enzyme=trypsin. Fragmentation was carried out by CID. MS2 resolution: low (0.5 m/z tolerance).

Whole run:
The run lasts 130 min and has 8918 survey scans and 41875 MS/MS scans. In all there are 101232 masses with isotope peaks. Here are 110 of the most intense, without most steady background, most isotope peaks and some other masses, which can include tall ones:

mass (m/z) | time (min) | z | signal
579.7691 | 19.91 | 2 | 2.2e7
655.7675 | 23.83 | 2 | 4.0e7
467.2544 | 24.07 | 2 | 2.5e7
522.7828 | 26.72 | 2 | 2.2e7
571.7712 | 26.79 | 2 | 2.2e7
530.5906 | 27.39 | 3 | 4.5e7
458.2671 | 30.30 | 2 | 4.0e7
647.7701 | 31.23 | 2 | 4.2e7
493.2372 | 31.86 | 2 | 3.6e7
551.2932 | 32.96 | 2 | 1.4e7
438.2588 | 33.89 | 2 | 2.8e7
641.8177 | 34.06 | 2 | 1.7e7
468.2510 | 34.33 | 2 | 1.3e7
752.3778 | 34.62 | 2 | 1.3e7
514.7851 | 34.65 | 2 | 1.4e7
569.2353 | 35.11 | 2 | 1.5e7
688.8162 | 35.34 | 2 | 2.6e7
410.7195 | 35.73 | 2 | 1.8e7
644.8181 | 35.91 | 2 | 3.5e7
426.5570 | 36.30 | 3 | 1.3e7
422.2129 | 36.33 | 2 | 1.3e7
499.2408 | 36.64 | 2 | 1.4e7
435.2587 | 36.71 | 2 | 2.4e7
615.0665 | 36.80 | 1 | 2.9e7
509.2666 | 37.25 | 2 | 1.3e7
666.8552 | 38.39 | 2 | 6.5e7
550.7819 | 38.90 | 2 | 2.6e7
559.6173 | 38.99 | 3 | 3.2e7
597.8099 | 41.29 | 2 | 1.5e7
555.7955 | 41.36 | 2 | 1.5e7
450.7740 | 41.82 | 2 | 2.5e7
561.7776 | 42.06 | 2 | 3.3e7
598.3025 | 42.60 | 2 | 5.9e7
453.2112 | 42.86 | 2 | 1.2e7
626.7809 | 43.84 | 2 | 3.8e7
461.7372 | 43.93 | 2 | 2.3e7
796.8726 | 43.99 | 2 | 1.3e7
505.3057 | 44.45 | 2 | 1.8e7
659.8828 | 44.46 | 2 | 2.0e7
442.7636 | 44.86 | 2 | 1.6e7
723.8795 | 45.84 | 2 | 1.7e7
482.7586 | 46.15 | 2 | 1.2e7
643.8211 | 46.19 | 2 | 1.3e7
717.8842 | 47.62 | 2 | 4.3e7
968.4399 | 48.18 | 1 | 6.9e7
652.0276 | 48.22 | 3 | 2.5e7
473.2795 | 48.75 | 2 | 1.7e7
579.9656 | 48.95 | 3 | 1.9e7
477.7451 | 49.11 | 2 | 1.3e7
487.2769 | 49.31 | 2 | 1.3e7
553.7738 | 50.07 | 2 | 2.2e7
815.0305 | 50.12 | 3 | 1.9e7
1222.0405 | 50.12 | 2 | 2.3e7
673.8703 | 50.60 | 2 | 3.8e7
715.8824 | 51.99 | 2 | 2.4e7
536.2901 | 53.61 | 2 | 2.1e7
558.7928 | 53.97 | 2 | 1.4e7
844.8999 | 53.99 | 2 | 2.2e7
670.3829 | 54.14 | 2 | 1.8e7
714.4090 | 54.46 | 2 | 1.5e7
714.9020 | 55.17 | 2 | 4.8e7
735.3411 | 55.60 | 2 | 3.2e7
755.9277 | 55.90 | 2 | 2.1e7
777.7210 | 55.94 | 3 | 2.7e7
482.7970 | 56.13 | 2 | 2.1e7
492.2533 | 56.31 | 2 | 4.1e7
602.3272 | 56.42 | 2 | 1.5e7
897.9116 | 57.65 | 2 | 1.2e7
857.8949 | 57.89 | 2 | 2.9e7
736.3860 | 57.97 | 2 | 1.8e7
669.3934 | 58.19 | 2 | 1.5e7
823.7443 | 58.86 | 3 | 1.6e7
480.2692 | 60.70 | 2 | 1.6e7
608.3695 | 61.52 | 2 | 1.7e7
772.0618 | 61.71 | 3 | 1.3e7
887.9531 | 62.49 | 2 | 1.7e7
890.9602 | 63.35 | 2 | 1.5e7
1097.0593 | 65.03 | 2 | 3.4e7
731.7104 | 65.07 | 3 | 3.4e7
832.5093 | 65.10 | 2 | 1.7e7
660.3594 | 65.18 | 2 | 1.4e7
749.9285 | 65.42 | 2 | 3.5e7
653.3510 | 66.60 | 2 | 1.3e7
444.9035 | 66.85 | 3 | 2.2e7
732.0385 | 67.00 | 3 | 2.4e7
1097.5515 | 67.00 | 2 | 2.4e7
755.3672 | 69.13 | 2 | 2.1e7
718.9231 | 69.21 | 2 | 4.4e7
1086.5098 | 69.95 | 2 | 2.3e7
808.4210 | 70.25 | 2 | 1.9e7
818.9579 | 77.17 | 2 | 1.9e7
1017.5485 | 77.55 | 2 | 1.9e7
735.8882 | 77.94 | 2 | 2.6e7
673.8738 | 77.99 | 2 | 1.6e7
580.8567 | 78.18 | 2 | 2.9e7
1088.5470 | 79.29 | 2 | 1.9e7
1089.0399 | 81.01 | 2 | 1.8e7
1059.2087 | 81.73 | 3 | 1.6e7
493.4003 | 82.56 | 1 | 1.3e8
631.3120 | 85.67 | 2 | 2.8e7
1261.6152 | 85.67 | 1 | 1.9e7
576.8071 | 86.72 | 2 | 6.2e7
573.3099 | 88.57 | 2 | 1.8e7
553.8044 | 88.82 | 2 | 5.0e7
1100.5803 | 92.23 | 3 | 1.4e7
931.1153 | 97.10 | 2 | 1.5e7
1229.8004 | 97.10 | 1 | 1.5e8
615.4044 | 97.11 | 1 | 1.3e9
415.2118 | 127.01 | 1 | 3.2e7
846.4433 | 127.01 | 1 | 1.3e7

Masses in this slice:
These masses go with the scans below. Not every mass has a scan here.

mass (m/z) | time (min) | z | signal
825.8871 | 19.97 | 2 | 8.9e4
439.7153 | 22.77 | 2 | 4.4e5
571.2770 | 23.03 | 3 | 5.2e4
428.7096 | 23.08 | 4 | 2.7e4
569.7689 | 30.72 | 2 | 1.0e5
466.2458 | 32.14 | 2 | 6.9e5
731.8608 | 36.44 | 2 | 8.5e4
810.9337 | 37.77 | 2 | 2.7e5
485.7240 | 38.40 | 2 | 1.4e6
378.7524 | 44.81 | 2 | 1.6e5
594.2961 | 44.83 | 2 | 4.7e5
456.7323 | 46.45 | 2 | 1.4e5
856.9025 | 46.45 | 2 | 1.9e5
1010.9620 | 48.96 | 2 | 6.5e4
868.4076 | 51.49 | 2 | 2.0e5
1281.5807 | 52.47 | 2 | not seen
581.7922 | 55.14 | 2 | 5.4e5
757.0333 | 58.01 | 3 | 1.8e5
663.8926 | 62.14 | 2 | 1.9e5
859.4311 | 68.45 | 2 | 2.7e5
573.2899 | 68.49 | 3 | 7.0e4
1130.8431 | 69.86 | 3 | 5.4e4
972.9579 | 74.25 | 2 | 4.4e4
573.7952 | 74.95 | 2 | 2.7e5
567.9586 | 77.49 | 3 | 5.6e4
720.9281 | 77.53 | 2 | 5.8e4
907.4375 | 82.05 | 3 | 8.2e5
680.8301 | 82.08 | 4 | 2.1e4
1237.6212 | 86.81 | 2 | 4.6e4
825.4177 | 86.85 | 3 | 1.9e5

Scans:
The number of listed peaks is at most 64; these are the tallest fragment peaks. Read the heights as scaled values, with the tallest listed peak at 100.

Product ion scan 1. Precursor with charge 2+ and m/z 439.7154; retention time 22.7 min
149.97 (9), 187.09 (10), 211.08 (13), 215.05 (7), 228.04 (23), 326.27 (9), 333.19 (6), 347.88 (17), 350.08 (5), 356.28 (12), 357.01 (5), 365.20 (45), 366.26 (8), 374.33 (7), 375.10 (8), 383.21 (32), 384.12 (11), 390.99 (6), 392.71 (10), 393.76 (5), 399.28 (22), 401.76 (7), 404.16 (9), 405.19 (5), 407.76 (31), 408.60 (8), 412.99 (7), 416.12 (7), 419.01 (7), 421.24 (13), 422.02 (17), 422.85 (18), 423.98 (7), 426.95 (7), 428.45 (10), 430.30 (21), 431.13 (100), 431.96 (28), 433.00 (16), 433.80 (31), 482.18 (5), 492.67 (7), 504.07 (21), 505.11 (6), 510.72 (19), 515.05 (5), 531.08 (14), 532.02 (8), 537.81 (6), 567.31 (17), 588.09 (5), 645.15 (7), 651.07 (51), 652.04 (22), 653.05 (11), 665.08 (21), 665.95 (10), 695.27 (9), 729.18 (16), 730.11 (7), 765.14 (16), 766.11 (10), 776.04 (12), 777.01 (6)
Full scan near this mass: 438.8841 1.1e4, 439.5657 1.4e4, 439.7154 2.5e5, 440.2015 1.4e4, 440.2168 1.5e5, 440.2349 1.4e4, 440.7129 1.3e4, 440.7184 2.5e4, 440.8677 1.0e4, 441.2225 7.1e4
Peaks accounted for: 149.97 (y1+); 228.04 (b2+); 326.27 (y5++); 347.88 (y3+); 357.01 (b3-H2O+); 365.20 (b6++); 375.10 (b3+); 383.21 (y6++); 504.07 (y4+); 505.11 (y4+ 13C); 531.08 (b4+); 651.07 (y5+); 652.04 (y5+ 13C); 729.18 (b6+); 730.11 (b6+ 13C); 765.14 (y6+); 766.11 (y6+ 13C)
Plausible peptides: {"LNM[Oxidation]RPTM": 0.95}

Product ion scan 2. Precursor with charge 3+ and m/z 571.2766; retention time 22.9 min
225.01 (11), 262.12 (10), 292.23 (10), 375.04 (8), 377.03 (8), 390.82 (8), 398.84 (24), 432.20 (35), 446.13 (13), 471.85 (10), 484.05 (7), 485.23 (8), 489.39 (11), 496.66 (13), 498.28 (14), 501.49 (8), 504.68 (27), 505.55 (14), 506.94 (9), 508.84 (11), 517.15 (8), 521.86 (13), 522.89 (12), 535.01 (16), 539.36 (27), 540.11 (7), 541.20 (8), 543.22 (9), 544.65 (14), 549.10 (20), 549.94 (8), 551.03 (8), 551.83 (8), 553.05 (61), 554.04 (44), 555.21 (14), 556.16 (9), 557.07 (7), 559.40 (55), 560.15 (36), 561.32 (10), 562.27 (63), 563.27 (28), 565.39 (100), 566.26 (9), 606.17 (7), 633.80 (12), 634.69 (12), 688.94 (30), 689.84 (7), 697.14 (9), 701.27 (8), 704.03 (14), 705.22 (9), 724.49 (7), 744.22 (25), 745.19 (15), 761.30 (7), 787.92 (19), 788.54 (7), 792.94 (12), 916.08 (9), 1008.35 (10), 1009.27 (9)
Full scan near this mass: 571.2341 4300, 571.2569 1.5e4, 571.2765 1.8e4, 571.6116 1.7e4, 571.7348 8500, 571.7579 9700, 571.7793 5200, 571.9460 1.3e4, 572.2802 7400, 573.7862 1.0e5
Peaks accounted for: 225.01 (b2+); 292.23 (y5++); 375.04 (y3+); 398.84 (y7++); 446.13 (y4+); 504.68 (y9++); 541.20 (b5+); 633.80 (b11++); 701.27 (y12++); 744.22 (y13++); 787.92 (y14++); 1008.35 (y9+)
Plausible peptides: {"HSSTQYPDVNHATVR": 0.99}

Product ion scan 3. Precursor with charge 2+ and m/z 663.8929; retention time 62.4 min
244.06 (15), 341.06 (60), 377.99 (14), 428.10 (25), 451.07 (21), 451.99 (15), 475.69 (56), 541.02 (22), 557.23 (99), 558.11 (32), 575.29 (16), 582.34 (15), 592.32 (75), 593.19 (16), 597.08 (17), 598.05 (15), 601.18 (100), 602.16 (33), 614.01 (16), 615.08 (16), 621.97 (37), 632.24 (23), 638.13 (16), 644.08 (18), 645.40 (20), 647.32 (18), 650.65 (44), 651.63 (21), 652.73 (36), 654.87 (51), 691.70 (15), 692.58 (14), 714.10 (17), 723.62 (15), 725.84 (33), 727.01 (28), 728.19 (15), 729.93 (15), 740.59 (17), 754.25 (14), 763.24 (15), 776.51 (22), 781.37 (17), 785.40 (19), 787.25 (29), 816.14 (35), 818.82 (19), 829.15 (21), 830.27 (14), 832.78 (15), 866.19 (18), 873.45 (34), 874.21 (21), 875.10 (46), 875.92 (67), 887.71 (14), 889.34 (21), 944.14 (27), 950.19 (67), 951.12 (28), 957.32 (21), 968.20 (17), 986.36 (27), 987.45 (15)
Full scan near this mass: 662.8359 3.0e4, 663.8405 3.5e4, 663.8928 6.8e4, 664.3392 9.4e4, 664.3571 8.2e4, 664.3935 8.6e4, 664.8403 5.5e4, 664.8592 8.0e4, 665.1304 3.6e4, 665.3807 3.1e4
Peaks accounted for: 244.06 (y2+); 341.06 (y3+); 428.10 (y4+); 541.02 (y5+); 654.87 (precursor-H2O++); 816.14 (y7+); 944.14 (y8+); 986.36 (b9+); 987.45 (b9+ 13C)
Plausible peptides: {"IGVIQFQISPPK": 0.40}

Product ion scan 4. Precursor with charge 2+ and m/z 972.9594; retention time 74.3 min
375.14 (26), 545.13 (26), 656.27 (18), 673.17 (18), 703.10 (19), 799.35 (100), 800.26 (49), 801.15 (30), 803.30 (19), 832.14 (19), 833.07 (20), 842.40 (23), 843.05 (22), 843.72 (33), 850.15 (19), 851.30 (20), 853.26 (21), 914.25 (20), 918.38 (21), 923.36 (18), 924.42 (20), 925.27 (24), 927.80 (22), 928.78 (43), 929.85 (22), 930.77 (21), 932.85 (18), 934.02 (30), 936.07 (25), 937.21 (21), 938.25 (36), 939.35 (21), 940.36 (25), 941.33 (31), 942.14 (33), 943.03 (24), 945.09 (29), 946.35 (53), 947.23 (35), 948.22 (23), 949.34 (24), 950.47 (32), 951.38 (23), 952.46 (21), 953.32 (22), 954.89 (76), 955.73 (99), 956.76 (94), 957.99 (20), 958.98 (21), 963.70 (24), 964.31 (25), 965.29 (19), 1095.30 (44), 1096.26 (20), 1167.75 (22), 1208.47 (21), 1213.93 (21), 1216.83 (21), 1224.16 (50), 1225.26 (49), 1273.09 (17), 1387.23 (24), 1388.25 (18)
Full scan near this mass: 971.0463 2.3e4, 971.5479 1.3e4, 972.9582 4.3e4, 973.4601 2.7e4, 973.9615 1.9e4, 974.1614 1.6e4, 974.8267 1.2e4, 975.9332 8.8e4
Peaks accounted for: 375.14 (y3+); 545.13 (y5+); 673.17 (y6+); 703.10 (b6-H2O+); 799.35 (y13++); 832.14 (b7-H2O+); 850.15 (b7+); 963.70 (precursor-H2O++); 964.31 (y8+); 965.29 (y8+ 13C); 1095.30 (y9+); 1096.26 (y9+ 13C); 1224.16 (y10+); 1387.23 (y11+); 1388.25 (y11+ 13C)
Plausible peptides: {"EMSPLYEMYQQGIDLK": 0.75, "EMSPLYEMYQQGIDIK": 0.25}

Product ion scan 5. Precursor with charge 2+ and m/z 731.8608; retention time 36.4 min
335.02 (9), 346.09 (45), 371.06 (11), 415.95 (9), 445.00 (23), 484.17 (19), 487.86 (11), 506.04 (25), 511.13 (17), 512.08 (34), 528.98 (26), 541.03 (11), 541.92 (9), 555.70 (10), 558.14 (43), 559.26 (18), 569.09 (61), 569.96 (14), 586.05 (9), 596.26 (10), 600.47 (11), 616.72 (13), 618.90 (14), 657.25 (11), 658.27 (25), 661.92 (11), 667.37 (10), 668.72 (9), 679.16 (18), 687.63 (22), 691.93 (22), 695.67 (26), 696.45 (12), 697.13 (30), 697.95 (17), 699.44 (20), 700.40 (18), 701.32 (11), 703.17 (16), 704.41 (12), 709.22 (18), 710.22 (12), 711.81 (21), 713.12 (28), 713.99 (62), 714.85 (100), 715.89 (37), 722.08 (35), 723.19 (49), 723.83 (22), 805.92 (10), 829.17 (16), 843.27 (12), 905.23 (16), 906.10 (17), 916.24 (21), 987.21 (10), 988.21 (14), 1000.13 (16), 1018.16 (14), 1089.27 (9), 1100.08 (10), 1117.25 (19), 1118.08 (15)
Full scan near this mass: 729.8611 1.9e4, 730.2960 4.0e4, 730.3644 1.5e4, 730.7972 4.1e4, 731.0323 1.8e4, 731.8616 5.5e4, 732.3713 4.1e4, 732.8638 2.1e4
Peaks accounted for: 346.09 (y3+); 445.00 (y4+); 528.98 (b6-H2O+); 558.14 (y5+); 559.26 (y5+ 13C); 616.72 (y13++); 657.25 (y6+); 805.92 (b9+); 829.17 (y8+); 905.23 (b10+); 916.24 (y9+); 987.21 (y10+); 1018.16 (b11+); 1117.25 (b12+); 1118.08 (b12+ 13C)
Plausible peptides: {"DDGSTASTAVLVGNR": 0.99}

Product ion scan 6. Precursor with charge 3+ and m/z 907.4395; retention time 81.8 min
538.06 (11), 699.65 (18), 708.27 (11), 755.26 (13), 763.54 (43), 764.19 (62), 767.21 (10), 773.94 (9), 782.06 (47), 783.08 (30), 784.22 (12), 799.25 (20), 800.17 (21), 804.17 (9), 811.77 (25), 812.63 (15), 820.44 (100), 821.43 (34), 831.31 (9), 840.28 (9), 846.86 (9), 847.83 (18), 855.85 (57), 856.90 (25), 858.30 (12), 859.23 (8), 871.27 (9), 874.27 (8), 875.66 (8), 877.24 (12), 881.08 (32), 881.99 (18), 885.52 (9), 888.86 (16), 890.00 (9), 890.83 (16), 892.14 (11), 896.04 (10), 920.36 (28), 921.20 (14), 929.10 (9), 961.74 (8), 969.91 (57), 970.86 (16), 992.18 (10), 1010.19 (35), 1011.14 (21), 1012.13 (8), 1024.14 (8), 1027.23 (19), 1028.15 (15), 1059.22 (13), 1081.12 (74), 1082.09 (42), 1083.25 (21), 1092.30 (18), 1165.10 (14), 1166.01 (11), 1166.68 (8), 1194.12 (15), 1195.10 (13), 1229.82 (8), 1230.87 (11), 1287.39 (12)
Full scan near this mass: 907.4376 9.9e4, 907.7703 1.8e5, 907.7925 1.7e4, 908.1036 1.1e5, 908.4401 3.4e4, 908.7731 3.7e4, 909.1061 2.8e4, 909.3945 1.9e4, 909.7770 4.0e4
Peaks accounted for: 538.06 (y4+); 699.65 (b12++); 764.19 (b13++); 782.06 (y6+); 783.08 (y6+ 13C); 820.44 (b14++); 840.28 (y14++); 855.85 (b15++); 881.08 (y7+); 881.99 (y7+ 13C); 920.36 (b16++); 969.91 (b17++); 992.18 (y8-H2O+); 1010.19 (y8+); 1011.14 (y8+ 13C); 1027.23 (b18++); 1081.12 (y9+); 1082.09 (y9+ 13C); 1194.12 (y10+); 1195.10 (y10+ 13C); 1229.82 (b21++); 1287.39 (b22++)
Plausible peptides: {"AIEDAIEWLDKNQLAEVDEFEDK": 0.99}

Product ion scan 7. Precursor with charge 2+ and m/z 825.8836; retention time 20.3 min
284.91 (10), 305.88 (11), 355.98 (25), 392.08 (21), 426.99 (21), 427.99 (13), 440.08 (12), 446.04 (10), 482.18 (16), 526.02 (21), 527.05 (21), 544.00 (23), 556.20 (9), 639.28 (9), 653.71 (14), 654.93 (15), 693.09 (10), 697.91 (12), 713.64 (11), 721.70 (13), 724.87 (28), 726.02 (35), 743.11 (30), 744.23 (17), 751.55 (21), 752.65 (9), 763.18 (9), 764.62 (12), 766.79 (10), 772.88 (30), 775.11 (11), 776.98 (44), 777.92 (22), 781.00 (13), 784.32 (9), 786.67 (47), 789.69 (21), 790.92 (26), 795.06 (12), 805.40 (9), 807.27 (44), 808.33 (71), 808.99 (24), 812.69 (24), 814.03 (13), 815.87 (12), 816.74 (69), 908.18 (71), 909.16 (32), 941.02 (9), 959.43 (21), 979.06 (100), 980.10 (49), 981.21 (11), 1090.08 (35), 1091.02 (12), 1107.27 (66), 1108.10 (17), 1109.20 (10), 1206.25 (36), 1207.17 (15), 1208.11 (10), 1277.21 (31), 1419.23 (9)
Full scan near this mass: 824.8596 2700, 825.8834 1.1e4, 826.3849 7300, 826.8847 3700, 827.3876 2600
Peaks accounted for: 284.91 (b3-H2O+); 355.98 (b4-H2O+); 392.08 (y4+); 426.99 (b5-H2O+); 526.02 (b6-H2O+); 527.05 (b6-NH3+); 544.00 (b6+); 639.28 (y13++); 654.93 (b7-NH3+); 693.09 (y7+); 743.11 (b8+); 744.23 (b8+ 13C); 807.27 (y8+); 816.74 (precursor-H2O++); 908.18 (y9+); 909.16 (y9+ 13C); 979.06 (y10+); 980.10 (y10+ 13C); 1107.27 (y11+); 1108.10 (y11+ 13C); 1206.25 (y12+); 1207.17 (y12+ 13C); 1277.21 (y13+)
Plausible peptides: {"SNTAAVQATNDDASASK": 0.99}

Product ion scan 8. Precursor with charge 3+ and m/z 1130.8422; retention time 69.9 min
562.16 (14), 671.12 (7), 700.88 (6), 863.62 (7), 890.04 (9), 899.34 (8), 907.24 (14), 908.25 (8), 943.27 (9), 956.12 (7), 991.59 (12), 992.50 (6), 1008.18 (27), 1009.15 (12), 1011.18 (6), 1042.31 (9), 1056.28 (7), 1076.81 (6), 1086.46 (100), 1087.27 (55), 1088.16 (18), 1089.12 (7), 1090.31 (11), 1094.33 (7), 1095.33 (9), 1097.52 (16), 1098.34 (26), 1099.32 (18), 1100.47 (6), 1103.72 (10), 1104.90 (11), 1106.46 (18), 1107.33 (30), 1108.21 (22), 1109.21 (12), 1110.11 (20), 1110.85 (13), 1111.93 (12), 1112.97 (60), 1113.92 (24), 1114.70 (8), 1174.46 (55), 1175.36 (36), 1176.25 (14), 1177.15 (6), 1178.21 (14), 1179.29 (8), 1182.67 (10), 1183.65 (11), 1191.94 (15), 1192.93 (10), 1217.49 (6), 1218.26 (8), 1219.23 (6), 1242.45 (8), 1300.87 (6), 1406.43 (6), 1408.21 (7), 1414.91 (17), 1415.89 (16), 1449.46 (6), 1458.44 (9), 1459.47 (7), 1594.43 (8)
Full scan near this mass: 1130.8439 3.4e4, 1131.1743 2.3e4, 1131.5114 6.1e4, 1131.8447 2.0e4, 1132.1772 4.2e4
Peaks accounted for: 562.16 (y5+); 863.62 (b15++); 907.24 (y8+); 908.25 (y8+ 13C); 956.12 (b8+); 991.59 (b18++); 1008.18 (y9+); 1009.15 (y9+ 13C); 1042.31 (b19++); 1056.28 (y21++); 1090.31 (y10-NH3+); 1107.33 (y10+); 1108.21 (y10+ 13C); 1191.94 (b22++); 1242.45 (b23++); 1414.91 (b26++); 1449.46 (b27-H2O++); 1458.44 (b27++); 1594.43 (y15+)
Plausible peptides: {"IHYM[Oxidation]APNIYC[Carbamidomethyl]C[Carbamidomethyl]GAGTAADTEAVTDMVSSQLK": 0.90}

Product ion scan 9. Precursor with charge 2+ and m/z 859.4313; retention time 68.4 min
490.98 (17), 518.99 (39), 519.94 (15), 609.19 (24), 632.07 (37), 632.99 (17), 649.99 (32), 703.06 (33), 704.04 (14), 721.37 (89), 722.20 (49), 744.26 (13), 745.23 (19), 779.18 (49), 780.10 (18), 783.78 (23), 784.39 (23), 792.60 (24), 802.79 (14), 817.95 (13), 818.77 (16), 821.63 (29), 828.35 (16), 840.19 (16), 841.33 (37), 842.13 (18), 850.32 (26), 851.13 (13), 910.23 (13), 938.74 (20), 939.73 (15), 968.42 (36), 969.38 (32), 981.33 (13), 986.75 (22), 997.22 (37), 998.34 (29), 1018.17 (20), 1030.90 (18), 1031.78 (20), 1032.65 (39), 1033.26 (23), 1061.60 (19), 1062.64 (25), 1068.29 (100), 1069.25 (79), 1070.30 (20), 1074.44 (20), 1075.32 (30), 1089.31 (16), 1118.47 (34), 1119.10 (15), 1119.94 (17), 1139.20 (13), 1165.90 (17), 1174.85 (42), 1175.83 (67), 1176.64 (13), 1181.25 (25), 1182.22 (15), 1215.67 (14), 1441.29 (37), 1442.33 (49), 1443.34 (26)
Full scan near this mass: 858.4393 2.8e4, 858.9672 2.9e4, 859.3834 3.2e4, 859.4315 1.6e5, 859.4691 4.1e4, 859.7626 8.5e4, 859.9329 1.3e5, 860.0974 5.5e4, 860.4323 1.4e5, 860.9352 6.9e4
Peaks accounted for: 518.99 (b4-H2O+); 519.94 (b4-H2O+ 13C); 609.19 (y5+); 632.07 (b5-H2O+); 632.99 (b5-H2O+ 13C); 649.99 (b5+); 703.06 (b6-H2O+); 704.04 (b6-H2O+ 13C); 721.37 (y13++); 722.20 (y6+); 779.18 (y7+); 780.10 (y7+ 13C); 850.32 (precursor-H2O++); 910.23 (y8+); 997.22 (y9+); 998.34 (y9+ 13C); 1068.29 (y10+); 1069.25 (y10+ 13C); 1181.25 (y11+); 1182.22 (y11+ 13C)
Plausible peptides: {"EM[Oxidation]PYIASMGIYVISK": 0.99}

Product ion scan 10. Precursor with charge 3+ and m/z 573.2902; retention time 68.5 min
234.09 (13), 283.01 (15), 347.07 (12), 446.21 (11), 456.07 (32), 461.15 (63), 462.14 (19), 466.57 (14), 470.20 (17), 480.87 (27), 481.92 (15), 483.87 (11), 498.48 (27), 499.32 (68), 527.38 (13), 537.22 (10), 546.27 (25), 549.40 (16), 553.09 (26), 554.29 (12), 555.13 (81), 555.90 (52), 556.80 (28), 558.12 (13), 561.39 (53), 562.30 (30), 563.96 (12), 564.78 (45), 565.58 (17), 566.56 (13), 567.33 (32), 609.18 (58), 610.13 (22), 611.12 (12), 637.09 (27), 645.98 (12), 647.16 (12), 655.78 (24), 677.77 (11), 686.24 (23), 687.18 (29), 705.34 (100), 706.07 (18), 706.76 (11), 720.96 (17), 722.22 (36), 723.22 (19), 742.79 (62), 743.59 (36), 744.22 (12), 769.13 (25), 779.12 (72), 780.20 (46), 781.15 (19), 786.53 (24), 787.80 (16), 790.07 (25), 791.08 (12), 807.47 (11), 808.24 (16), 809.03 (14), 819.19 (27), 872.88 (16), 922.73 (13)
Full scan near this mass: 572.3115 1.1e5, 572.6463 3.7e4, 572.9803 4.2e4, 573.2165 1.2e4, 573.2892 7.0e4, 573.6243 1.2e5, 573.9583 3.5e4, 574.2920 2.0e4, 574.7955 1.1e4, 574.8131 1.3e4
The same neutral mass as scan 9, at another charge and at about the same time. The peaks in common include scan 9's y5+, y6+ and y7+.
Peaks accounted for: 234.09 (y2+); 347.07 (y3+); 446.21 (y4+); 456.07 (y8++); 461.15 (b8-H2O++); 470.20 (b8++); 499.32 (y9++); 537.22 (b4+); 555.13 (b10++); 567.33 (precursor-H2O+++); 609.18 (y5+); 610.13 (y5+ 13C); 686.24 (b12++); 722.22 (y6+); 723.22 (y6+ 13C); 742.79 (b13++); 779.12 (y7+); 780.20 (y7+ 13C); 808.24 (b7+)
Plausible peptides: {"EM[Oxidation]PYIASMGIYVISK": 0.90, "EMPYIASM[Oxidation]GIYVISK": 0.05}

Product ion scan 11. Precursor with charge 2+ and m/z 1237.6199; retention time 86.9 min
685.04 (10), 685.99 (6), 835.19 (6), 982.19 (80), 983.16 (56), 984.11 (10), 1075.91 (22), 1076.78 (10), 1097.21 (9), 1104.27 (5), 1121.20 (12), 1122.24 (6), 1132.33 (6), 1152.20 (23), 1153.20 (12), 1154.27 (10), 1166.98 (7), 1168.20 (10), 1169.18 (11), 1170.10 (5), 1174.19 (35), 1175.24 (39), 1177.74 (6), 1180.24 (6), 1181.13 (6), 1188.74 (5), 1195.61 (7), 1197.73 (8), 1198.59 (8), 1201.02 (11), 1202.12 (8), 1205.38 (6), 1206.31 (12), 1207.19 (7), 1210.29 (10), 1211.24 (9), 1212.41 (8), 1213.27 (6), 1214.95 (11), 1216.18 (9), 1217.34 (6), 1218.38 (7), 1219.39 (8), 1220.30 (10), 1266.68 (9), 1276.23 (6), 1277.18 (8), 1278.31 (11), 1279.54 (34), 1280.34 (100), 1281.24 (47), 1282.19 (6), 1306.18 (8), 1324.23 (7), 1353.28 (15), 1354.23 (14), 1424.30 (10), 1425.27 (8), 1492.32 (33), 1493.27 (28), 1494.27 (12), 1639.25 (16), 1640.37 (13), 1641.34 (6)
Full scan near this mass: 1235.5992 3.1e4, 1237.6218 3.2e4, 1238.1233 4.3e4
Peaks accounted for: 685.04 (y5+); 685.99 (y5+ 13C); 835.19 (b7+); 982.19 (y8+); 983.16 (y8+ 13C); 1075.91 (y19++); 1097.21 (y9+); 1104.27 (b10-NH3+); 1121.20 (b10+); 1122.24 (b10+ 13C); 1132.33 (y20++); 1168.20 (y10+); 1278.31 (y11-H2O+ or a12+); 1306.18 (b12+); 1353.28 (y12+); 1354.23 (y12+ 13C); 1424.30 (y13+); 1425.27 (y13+ 13C); 1492.32 (b14+); 1493.27 (b14+ 13C)
Plausible peptides: {"IPLPEWVSQAGQADPSIFFTDR": 0.90}

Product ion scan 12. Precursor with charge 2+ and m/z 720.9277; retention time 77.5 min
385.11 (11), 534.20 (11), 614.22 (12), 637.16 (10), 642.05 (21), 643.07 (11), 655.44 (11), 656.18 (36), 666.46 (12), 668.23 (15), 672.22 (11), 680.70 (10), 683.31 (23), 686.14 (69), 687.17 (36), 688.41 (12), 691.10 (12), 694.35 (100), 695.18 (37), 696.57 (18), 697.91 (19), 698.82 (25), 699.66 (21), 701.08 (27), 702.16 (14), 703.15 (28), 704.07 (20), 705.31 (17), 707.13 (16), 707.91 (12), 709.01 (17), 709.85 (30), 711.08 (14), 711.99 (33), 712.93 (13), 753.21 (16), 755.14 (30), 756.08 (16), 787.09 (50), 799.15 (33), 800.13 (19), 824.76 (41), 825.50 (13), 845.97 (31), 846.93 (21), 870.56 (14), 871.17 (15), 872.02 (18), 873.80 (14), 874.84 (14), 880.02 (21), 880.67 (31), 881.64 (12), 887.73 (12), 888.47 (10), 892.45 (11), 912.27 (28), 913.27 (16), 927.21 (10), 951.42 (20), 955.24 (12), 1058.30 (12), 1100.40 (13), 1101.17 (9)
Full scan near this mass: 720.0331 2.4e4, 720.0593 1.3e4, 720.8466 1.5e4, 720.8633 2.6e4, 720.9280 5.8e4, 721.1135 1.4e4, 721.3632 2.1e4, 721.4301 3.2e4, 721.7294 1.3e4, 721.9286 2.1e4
Peaks accounted for: none
Plausible peptides: no confident match

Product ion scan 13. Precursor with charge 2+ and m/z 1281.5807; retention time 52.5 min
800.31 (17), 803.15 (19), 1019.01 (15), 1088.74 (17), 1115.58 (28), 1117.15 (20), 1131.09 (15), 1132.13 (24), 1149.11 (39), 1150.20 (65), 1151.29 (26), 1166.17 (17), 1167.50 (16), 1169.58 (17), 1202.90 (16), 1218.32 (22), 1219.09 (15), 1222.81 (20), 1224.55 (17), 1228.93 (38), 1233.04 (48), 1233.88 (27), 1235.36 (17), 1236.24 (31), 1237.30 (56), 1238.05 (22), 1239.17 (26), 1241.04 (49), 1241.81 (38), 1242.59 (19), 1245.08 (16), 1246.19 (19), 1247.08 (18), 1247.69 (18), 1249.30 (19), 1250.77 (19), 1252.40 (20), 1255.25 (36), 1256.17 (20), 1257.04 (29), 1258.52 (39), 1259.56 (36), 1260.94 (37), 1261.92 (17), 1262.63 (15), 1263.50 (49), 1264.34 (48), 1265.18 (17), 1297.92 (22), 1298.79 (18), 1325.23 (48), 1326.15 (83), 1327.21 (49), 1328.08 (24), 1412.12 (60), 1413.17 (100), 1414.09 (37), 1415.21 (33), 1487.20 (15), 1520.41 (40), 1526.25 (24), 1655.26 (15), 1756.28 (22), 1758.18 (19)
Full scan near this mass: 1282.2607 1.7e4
Peaks accounted for: 1131.09 (b10-H2O+); 1149.11 (b10+); 1218.32 (b11-H2O+); 1236.24 (b11+); 1325.23 (y13+); 1412.12 (y14+)
Plausible peptides: {"EVYEGEVTELSPEETESATGGYGK picked at isotope +1": 0.45}

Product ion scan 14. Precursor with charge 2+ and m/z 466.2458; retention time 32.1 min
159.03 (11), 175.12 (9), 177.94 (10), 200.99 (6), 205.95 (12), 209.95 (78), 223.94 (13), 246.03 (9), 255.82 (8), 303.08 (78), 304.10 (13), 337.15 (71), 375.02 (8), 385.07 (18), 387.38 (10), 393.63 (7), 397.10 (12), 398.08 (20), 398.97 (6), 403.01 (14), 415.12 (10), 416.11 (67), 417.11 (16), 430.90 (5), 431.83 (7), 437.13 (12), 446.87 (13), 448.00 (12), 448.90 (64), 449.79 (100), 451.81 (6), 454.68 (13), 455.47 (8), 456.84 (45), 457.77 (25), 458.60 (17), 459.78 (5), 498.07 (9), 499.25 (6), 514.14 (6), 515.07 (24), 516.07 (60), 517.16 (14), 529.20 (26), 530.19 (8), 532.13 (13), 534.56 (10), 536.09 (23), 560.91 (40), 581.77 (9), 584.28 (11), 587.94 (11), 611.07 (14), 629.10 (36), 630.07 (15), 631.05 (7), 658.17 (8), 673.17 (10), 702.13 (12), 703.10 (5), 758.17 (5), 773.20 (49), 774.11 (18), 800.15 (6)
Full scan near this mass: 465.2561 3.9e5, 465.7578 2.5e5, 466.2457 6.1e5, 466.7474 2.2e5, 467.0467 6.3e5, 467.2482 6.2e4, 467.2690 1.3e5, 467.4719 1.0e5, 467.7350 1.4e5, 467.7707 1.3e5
Peaks accounted for: 159.03 (b2+); 175.12 (y1+); 246.03 (y2+); 303.08 (y3+); 375.02 (a4+); 385.07 (b4-H2O+); 403.01 (b4+); 416.11 (y4+); 417.11 (y4+ 13C); 456.84 (precursor-H2O++); 498.07 (b5-H2O+); 516.07 (b5+); 517.16 (b5+ 13C); 529.20 (y5+); 530.19 (y5+ 13C); 611.07 (b6-H2O+); 629.10 (b6+); 630.07 (b6+ 13C); 658.17 (y6+); 773.20 (y7+); 774.11 (y7+ 13C)
Plausible peptides: {"SADELLGAR": 0.99}

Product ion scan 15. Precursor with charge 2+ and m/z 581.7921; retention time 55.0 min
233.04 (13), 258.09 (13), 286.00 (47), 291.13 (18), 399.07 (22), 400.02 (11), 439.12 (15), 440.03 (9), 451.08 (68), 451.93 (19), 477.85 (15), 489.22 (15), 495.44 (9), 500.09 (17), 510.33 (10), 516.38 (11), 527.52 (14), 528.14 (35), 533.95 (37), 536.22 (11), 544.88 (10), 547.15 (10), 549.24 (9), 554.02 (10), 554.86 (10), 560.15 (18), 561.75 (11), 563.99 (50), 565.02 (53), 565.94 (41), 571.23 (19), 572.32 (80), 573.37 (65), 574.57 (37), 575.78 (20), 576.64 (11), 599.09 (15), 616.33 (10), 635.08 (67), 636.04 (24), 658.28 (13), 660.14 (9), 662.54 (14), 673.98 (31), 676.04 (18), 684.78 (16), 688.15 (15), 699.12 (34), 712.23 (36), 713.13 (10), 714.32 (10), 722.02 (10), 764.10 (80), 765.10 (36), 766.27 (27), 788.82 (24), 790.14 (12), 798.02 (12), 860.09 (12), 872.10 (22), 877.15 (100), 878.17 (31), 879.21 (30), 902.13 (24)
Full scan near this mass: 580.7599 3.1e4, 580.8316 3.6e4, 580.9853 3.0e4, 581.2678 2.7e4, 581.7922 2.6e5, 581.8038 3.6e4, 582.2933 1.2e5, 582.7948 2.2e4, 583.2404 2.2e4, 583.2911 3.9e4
Peaks accounted for: 258.09 (a3+); 286.00 (b3+); 291.13 (y3+); 399.07 (b4+); 439.12 (y8++); 451.08 (y4+); 451.93 (y4+ 13C); 528.14 (b5+); 563.99 (y5+); 572.32 (precursor-H2O++); 599.09 (b6+); 635.08 (y6+); 636.04 (y6+ 13C); 712.23 (b7+); 713.13 (b7+ 13C); 764.10 (y7+); 765.10 (y7+ 13C); 872.10 (b8+); 877.15 (y8+); 878.17 (y8+ 13C)
Plausible peptides: {"DGILEAIC[Carbamidomethyl]SGK": 0.99}

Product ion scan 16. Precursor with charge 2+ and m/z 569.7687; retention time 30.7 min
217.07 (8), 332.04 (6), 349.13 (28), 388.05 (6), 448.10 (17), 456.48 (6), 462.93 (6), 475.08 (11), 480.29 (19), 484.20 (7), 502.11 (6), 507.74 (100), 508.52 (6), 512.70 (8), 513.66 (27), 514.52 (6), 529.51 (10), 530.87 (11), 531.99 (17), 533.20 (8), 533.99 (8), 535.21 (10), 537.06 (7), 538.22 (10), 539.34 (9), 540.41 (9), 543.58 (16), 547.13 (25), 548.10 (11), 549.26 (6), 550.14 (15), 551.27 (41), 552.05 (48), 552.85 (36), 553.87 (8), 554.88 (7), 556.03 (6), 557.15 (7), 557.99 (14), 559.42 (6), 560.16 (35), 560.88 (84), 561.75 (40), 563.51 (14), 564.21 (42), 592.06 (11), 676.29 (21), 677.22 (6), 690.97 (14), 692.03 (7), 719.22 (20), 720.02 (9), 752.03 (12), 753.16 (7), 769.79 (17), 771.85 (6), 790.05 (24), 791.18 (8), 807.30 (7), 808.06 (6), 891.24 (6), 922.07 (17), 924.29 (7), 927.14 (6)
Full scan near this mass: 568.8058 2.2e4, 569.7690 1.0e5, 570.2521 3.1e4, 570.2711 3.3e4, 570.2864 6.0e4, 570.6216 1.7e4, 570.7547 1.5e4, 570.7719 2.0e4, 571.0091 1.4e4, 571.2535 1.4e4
Peaks accounted for: 217.07 (b2+); 349.13 (y3+); 448.10 (y4+); 462.93 (b4+); 547.13 (y5+); 548.10 (y5+ 13C); 560.88 (precursor-H2O++); 592.06 (b5+); 676.29 (y6+); 677.22 (y6+ 13C); 690.97 (b6+); 692.03 (b6+ 13C); 790.05 (b7+); 791.18 (b7+ 13C); 807.30 (y7+); 891.24 (b8+); 922.07 (y8+)
Plausible peptides: {"DTDMEVVTTK": 0.99}

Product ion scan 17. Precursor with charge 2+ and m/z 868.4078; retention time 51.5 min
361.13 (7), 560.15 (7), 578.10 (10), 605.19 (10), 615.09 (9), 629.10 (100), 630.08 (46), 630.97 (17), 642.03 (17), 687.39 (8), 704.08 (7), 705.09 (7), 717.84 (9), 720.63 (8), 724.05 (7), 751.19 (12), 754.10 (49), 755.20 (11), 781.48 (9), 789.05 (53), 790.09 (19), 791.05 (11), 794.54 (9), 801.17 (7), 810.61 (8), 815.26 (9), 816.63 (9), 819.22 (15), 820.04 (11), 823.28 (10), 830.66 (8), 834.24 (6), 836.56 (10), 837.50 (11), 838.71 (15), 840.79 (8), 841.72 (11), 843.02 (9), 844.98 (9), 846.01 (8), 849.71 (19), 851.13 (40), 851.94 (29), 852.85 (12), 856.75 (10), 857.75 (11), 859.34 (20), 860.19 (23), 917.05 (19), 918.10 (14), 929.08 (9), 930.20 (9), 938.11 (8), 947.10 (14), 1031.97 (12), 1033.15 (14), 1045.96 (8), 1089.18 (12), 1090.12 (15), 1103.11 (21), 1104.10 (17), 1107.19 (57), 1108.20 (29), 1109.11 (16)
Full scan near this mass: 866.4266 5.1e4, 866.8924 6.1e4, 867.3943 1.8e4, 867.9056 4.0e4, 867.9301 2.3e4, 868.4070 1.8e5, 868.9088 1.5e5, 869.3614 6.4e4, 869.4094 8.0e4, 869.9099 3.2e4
Peaks accounted for: 361.13 (y3+); 615.09 (b6-H2O+); 629.10 (y6+); 630.08 (y6+ 13C); 704.08 (b7+); 789.05 (y7+); 790.09 (y7+ 13C); 801.17 (b8-H2O+); 819.22 (b8+); 843.02 (y8-NH3+); 859.34 (precursor-H2O++); 860.19 (y8+); 917.05 (y9+); 918.10 (y9+ 13C); 947.10 (b10+); 1031.97 (y10+); 1089.18 (b11-H2O+); 1103.11 (y11+); 1104.10 (y11+ 13C); 1107.19 (b11+); 1108.20 (b11+ 13C)
Plausible peptides: {"TLSFAIADGAC[Carbamidomethyl]PGNEGR": 0.99}

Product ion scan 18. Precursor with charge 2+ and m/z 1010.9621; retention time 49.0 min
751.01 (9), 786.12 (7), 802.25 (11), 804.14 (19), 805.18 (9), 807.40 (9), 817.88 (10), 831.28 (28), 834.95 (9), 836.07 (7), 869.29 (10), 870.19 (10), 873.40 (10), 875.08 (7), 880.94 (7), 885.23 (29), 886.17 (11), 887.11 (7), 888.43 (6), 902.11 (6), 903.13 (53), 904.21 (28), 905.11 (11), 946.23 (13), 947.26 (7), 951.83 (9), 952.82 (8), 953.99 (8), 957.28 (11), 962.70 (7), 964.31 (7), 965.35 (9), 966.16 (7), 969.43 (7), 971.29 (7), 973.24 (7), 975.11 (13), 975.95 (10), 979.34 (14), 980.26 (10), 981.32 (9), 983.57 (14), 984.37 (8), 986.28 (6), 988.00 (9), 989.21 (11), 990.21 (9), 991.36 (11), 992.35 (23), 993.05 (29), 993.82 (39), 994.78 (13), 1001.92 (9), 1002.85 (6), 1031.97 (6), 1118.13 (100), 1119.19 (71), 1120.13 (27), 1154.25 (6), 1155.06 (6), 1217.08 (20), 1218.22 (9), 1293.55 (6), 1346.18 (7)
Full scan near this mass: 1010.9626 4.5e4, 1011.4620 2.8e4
Peaks accounted for: 786.12 (b7-H2O+); 804.14 (b7+); 805.18 (b7+ 13C); 834.95 (y8+); 875.08 (a8+); 885.23 (b8-H2O+); 886.17 (b8-H2O+ 13C); 903.13 (b8+); 904.21 (b8+ 13C); 964.31 (y9+); 1001.92 (precursor-H2O++); 1118.13 (y11+); 1119.19 (y11+ 13C); 1346.18 (y13+)
Plausible peptides: {"TPVFTEEVPGENAEGEGMK": 0.90}

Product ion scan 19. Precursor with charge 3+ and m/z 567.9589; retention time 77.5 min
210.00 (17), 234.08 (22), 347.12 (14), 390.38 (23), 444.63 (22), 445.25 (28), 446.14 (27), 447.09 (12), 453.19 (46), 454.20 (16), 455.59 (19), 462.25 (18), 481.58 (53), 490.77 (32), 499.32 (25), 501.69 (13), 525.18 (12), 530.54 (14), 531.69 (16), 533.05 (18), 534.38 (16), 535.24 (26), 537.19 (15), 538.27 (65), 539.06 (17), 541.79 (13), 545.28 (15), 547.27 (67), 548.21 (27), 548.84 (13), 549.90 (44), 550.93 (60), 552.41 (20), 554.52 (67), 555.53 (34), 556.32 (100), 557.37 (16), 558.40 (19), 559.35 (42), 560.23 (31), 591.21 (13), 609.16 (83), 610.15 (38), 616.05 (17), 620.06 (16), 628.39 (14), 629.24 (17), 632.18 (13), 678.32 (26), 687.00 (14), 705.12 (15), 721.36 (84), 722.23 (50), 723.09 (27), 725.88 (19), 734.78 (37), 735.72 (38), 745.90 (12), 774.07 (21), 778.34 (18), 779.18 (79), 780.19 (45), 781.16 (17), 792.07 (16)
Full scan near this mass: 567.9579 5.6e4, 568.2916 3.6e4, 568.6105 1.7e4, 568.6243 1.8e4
Compared with scan 9, this peptide measures about 15.99 Da lighter. The peaks in common include that scan's y5+, y7+ and y13++.
Peaks accounted for: 234.08 (y2+); 347.12 (y3+); 390.38 (y7++); 453.19 (b8-H2O++); 455.59 (y8++); 462.25 (b8++); 481.58 (b9-H2O++); 490.77 (b9++); 499.32 (y9++); 538.27 (b10-H2O++); 547.27 (b10++); 591.21 (y11++ or y5-H2O+); 609.16 (y5+); 610.15 (y5+ 13C); 678.32 (b12++); 705.12 (b6+); 721.36 (y13++); 734.78 (b13++); 779.18 (y7+); 780.19 (y7+ 13C); 792.07 (b7+)
Plausible peptides: {"EMPYIASMGIYVISK": 0.95}

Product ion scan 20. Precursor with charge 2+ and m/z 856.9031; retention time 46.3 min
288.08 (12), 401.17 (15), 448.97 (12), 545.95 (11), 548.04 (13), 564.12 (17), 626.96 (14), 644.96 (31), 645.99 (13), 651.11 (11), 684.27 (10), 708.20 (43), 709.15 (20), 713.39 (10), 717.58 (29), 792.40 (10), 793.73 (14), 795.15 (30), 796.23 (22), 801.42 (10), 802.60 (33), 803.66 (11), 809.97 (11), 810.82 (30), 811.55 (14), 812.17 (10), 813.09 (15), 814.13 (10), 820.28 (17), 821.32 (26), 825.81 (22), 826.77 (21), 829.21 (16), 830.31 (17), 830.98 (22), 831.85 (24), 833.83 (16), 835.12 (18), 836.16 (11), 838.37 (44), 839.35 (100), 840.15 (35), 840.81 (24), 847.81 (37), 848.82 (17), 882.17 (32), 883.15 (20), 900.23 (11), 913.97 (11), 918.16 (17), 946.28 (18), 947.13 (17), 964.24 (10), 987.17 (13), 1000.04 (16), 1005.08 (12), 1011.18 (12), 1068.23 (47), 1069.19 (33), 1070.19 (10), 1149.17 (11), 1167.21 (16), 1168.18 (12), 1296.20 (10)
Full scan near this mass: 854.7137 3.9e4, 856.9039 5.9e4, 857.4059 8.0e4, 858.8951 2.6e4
Peaks accounted for: 288.08 (y2+); 401.17 (y3+); 545.95 (b5+); 564.12 (y4+); 626.96 (b6-H2O+); 644.96 (b6+); 645.99 (b6+ 13C); 651.11 (y5+); 708.20 (y6+); 709.15 (y6+ 13C); 713.39 (y13++); 795.15 (y7+); 813.09 (b8-H2O+); 814.13 (b8-H2O+ 13C); 830.98 (b8+); 847.81 (precursor-H2O++); 882.17 (y8+); 883.15 (y8+ 13C); 900.23 (b9-H2O+); 918.16 (b9+); 987.17 (b10-H2O+); 1005.08 (b10+); 1011.18 (y9+); 1068.23 (y10+); 1069.19 (y10+ 13C); 1149.17 (b12+); 1167.21 (y11+); 1168.18 (y11+ 13C); 1296.20 (y12+)
Plausible peptides: {"DATEEVGESSGSYIIR": 0.99}

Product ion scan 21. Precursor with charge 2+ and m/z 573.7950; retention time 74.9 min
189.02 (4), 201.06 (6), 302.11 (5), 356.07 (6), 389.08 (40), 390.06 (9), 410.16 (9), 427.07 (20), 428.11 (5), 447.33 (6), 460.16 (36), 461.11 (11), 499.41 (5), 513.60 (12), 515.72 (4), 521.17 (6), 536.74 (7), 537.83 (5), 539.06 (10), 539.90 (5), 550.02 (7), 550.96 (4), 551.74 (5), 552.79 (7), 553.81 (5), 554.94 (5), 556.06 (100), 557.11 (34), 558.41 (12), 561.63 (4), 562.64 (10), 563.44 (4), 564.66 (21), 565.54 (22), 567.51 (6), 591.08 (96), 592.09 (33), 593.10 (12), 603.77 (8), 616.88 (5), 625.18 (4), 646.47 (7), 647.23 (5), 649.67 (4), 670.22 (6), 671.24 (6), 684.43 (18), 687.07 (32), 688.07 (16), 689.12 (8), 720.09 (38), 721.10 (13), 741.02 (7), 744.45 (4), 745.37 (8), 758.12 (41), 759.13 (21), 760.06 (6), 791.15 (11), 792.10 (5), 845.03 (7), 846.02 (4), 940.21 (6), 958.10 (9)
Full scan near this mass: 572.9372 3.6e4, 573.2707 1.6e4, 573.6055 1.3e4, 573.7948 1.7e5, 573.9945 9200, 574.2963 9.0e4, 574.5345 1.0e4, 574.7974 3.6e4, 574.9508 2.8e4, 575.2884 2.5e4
Peaks accounted for: 189.02 (y2+); 302.11 (y3+); 356.07 (b4+); 389.08 (y4+); 390.06 (y4+ 13C); 427.07 (b5+); 428.11 (b5+ 13C); 460.16 (y5+); 461.11 (y5+ 13C); 539.06 (b6-NH3+); 556.06 (b6+); 557.11 (b6+ 13C); 564.66 (precursor-H2O++); 565.54 (precursor-NH3++); 591.08 (y6+); 592.09 (y6+ 13C); 687.07 (b7+); 688.07 (b7+ 13C); 720.09 (y7+); 721.10 (y7+ 13C); 741.02 (b8-NH3+); 758.12 (b8+); 759.13 (b8+ 13C); 791.15 (y8+); 792.10 (y8+ 13C); 845.03 (b9+); 846.02 (b9+ 13C); 940.21 (b10-H2O+)
Plausible peptides: {"GANLAEMASIGL": 0.99}

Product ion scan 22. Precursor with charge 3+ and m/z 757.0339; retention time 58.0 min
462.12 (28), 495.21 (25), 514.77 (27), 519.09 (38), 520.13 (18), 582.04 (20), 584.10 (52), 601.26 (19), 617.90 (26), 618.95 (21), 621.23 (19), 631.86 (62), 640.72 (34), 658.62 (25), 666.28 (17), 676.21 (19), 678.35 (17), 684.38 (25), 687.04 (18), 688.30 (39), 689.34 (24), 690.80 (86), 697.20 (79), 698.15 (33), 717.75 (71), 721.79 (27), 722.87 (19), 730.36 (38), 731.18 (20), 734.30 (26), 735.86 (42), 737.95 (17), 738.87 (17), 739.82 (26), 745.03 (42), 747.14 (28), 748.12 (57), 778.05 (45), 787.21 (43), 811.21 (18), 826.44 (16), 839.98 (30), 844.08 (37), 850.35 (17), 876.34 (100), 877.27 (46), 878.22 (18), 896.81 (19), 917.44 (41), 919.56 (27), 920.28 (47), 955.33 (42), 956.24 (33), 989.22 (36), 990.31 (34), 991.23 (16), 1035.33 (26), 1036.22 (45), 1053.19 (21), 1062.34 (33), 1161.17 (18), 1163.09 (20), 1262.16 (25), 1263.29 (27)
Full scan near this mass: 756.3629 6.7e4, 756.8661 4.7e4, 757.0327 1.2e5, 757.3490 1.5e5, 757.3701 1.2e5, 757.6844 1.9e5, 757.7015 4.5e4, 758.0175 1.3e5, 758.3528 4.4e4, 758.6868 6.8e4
Peaks accounted for: 462.12 (y4+); 495.21 (y9++); 519.09 (y5+); 520.13 (y5+ 13C); 601.26 (y6-NH3+); 640.72 (b12++); 697.20 (b13++); 747.14 (y7+); 826.44 (b15++); 850.35 (y16++); 876.34 (y8+); 877.27 (y8+ 13C); 989.22 (y9+); 1035.33 (b9-H2O+); 1053.19 (b9+ or b20-H2O++); 1062.34 (b20++)
Plausible peptides: {"EPMVIGHEC[Carbamidomethyl]AGVIEEVGSEVK": 0.99}

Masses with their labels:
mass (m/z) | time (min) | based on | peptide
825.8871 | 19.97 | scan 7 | SNTAAVQATNDDASASK
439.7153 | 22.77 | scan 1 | LNM[Oxidation]RPTM
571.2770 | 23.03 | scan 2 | HSSTQYPDVNHATVR
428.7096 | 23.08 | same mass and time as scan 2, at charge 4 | HSSTQYPDVNHATVR
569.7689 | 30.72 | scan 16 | DTDMEVVTTK
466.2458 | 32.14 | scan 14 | SADELLGAR
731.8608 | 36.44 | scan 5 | DDGSTASTAVLVGNR
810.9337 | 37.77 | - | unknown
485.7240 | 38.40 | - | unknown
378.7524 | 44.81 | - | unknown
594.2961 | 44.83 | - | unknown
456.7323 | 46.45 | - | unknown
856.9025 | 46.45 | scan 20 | DATEEVGESSGSYIIR
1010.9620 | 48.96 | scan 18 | TPVFTEEVPGENAEGEGMK
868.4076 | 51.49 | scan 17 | TLSFAIADGAC[Carbamidomethyl]PGNEGR
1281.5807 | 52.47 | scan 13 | EVYEGEVTELSPEETESATGGYGK picked at isotope +1 (only a guess)
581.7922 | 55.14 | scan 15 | DGILEAIC[Carbamidomethyl]SGK
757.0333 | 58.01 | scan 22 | EPMVIGHEC[Carbamidomethyl]AGVIEEVGSEVK
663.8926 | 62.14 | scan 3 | IGVIQFQISPPK (only a guess)
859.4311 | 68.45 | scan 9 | EM[Oxidation]PYIASMGIYVISK
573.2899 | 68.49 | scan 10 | EM[Oxidation]PYIASMGIYVISK (site uncertain)
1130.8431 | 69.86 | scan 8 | IHYM[Oxidation]APNIYC[Carbamidomethyl]C[Carbamidomethyl]GAGTAADTEAVTDMVSSQLK
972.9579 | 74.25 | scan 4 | EMSPLYEMYQQGIDLK (I or L uncertain)
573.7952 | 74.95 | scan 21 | GANLAEMASIGL
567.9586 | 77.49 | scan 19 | EMPYIASMGIYVISK
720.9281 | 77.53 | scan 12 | unknown
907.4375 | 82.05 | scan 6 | AIEDAIEWLDKNQLAEVDEFEDK
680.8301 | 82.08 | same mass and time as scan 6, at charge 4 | AIEDAIEWLDKNQLAEVDEFEDK
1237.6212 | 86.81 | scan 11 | IPLPEWVSQAGQADPSIFFTDR
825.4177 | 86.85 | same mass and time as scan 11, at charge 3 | IPLPEWVSQAGQADPSIFFTDR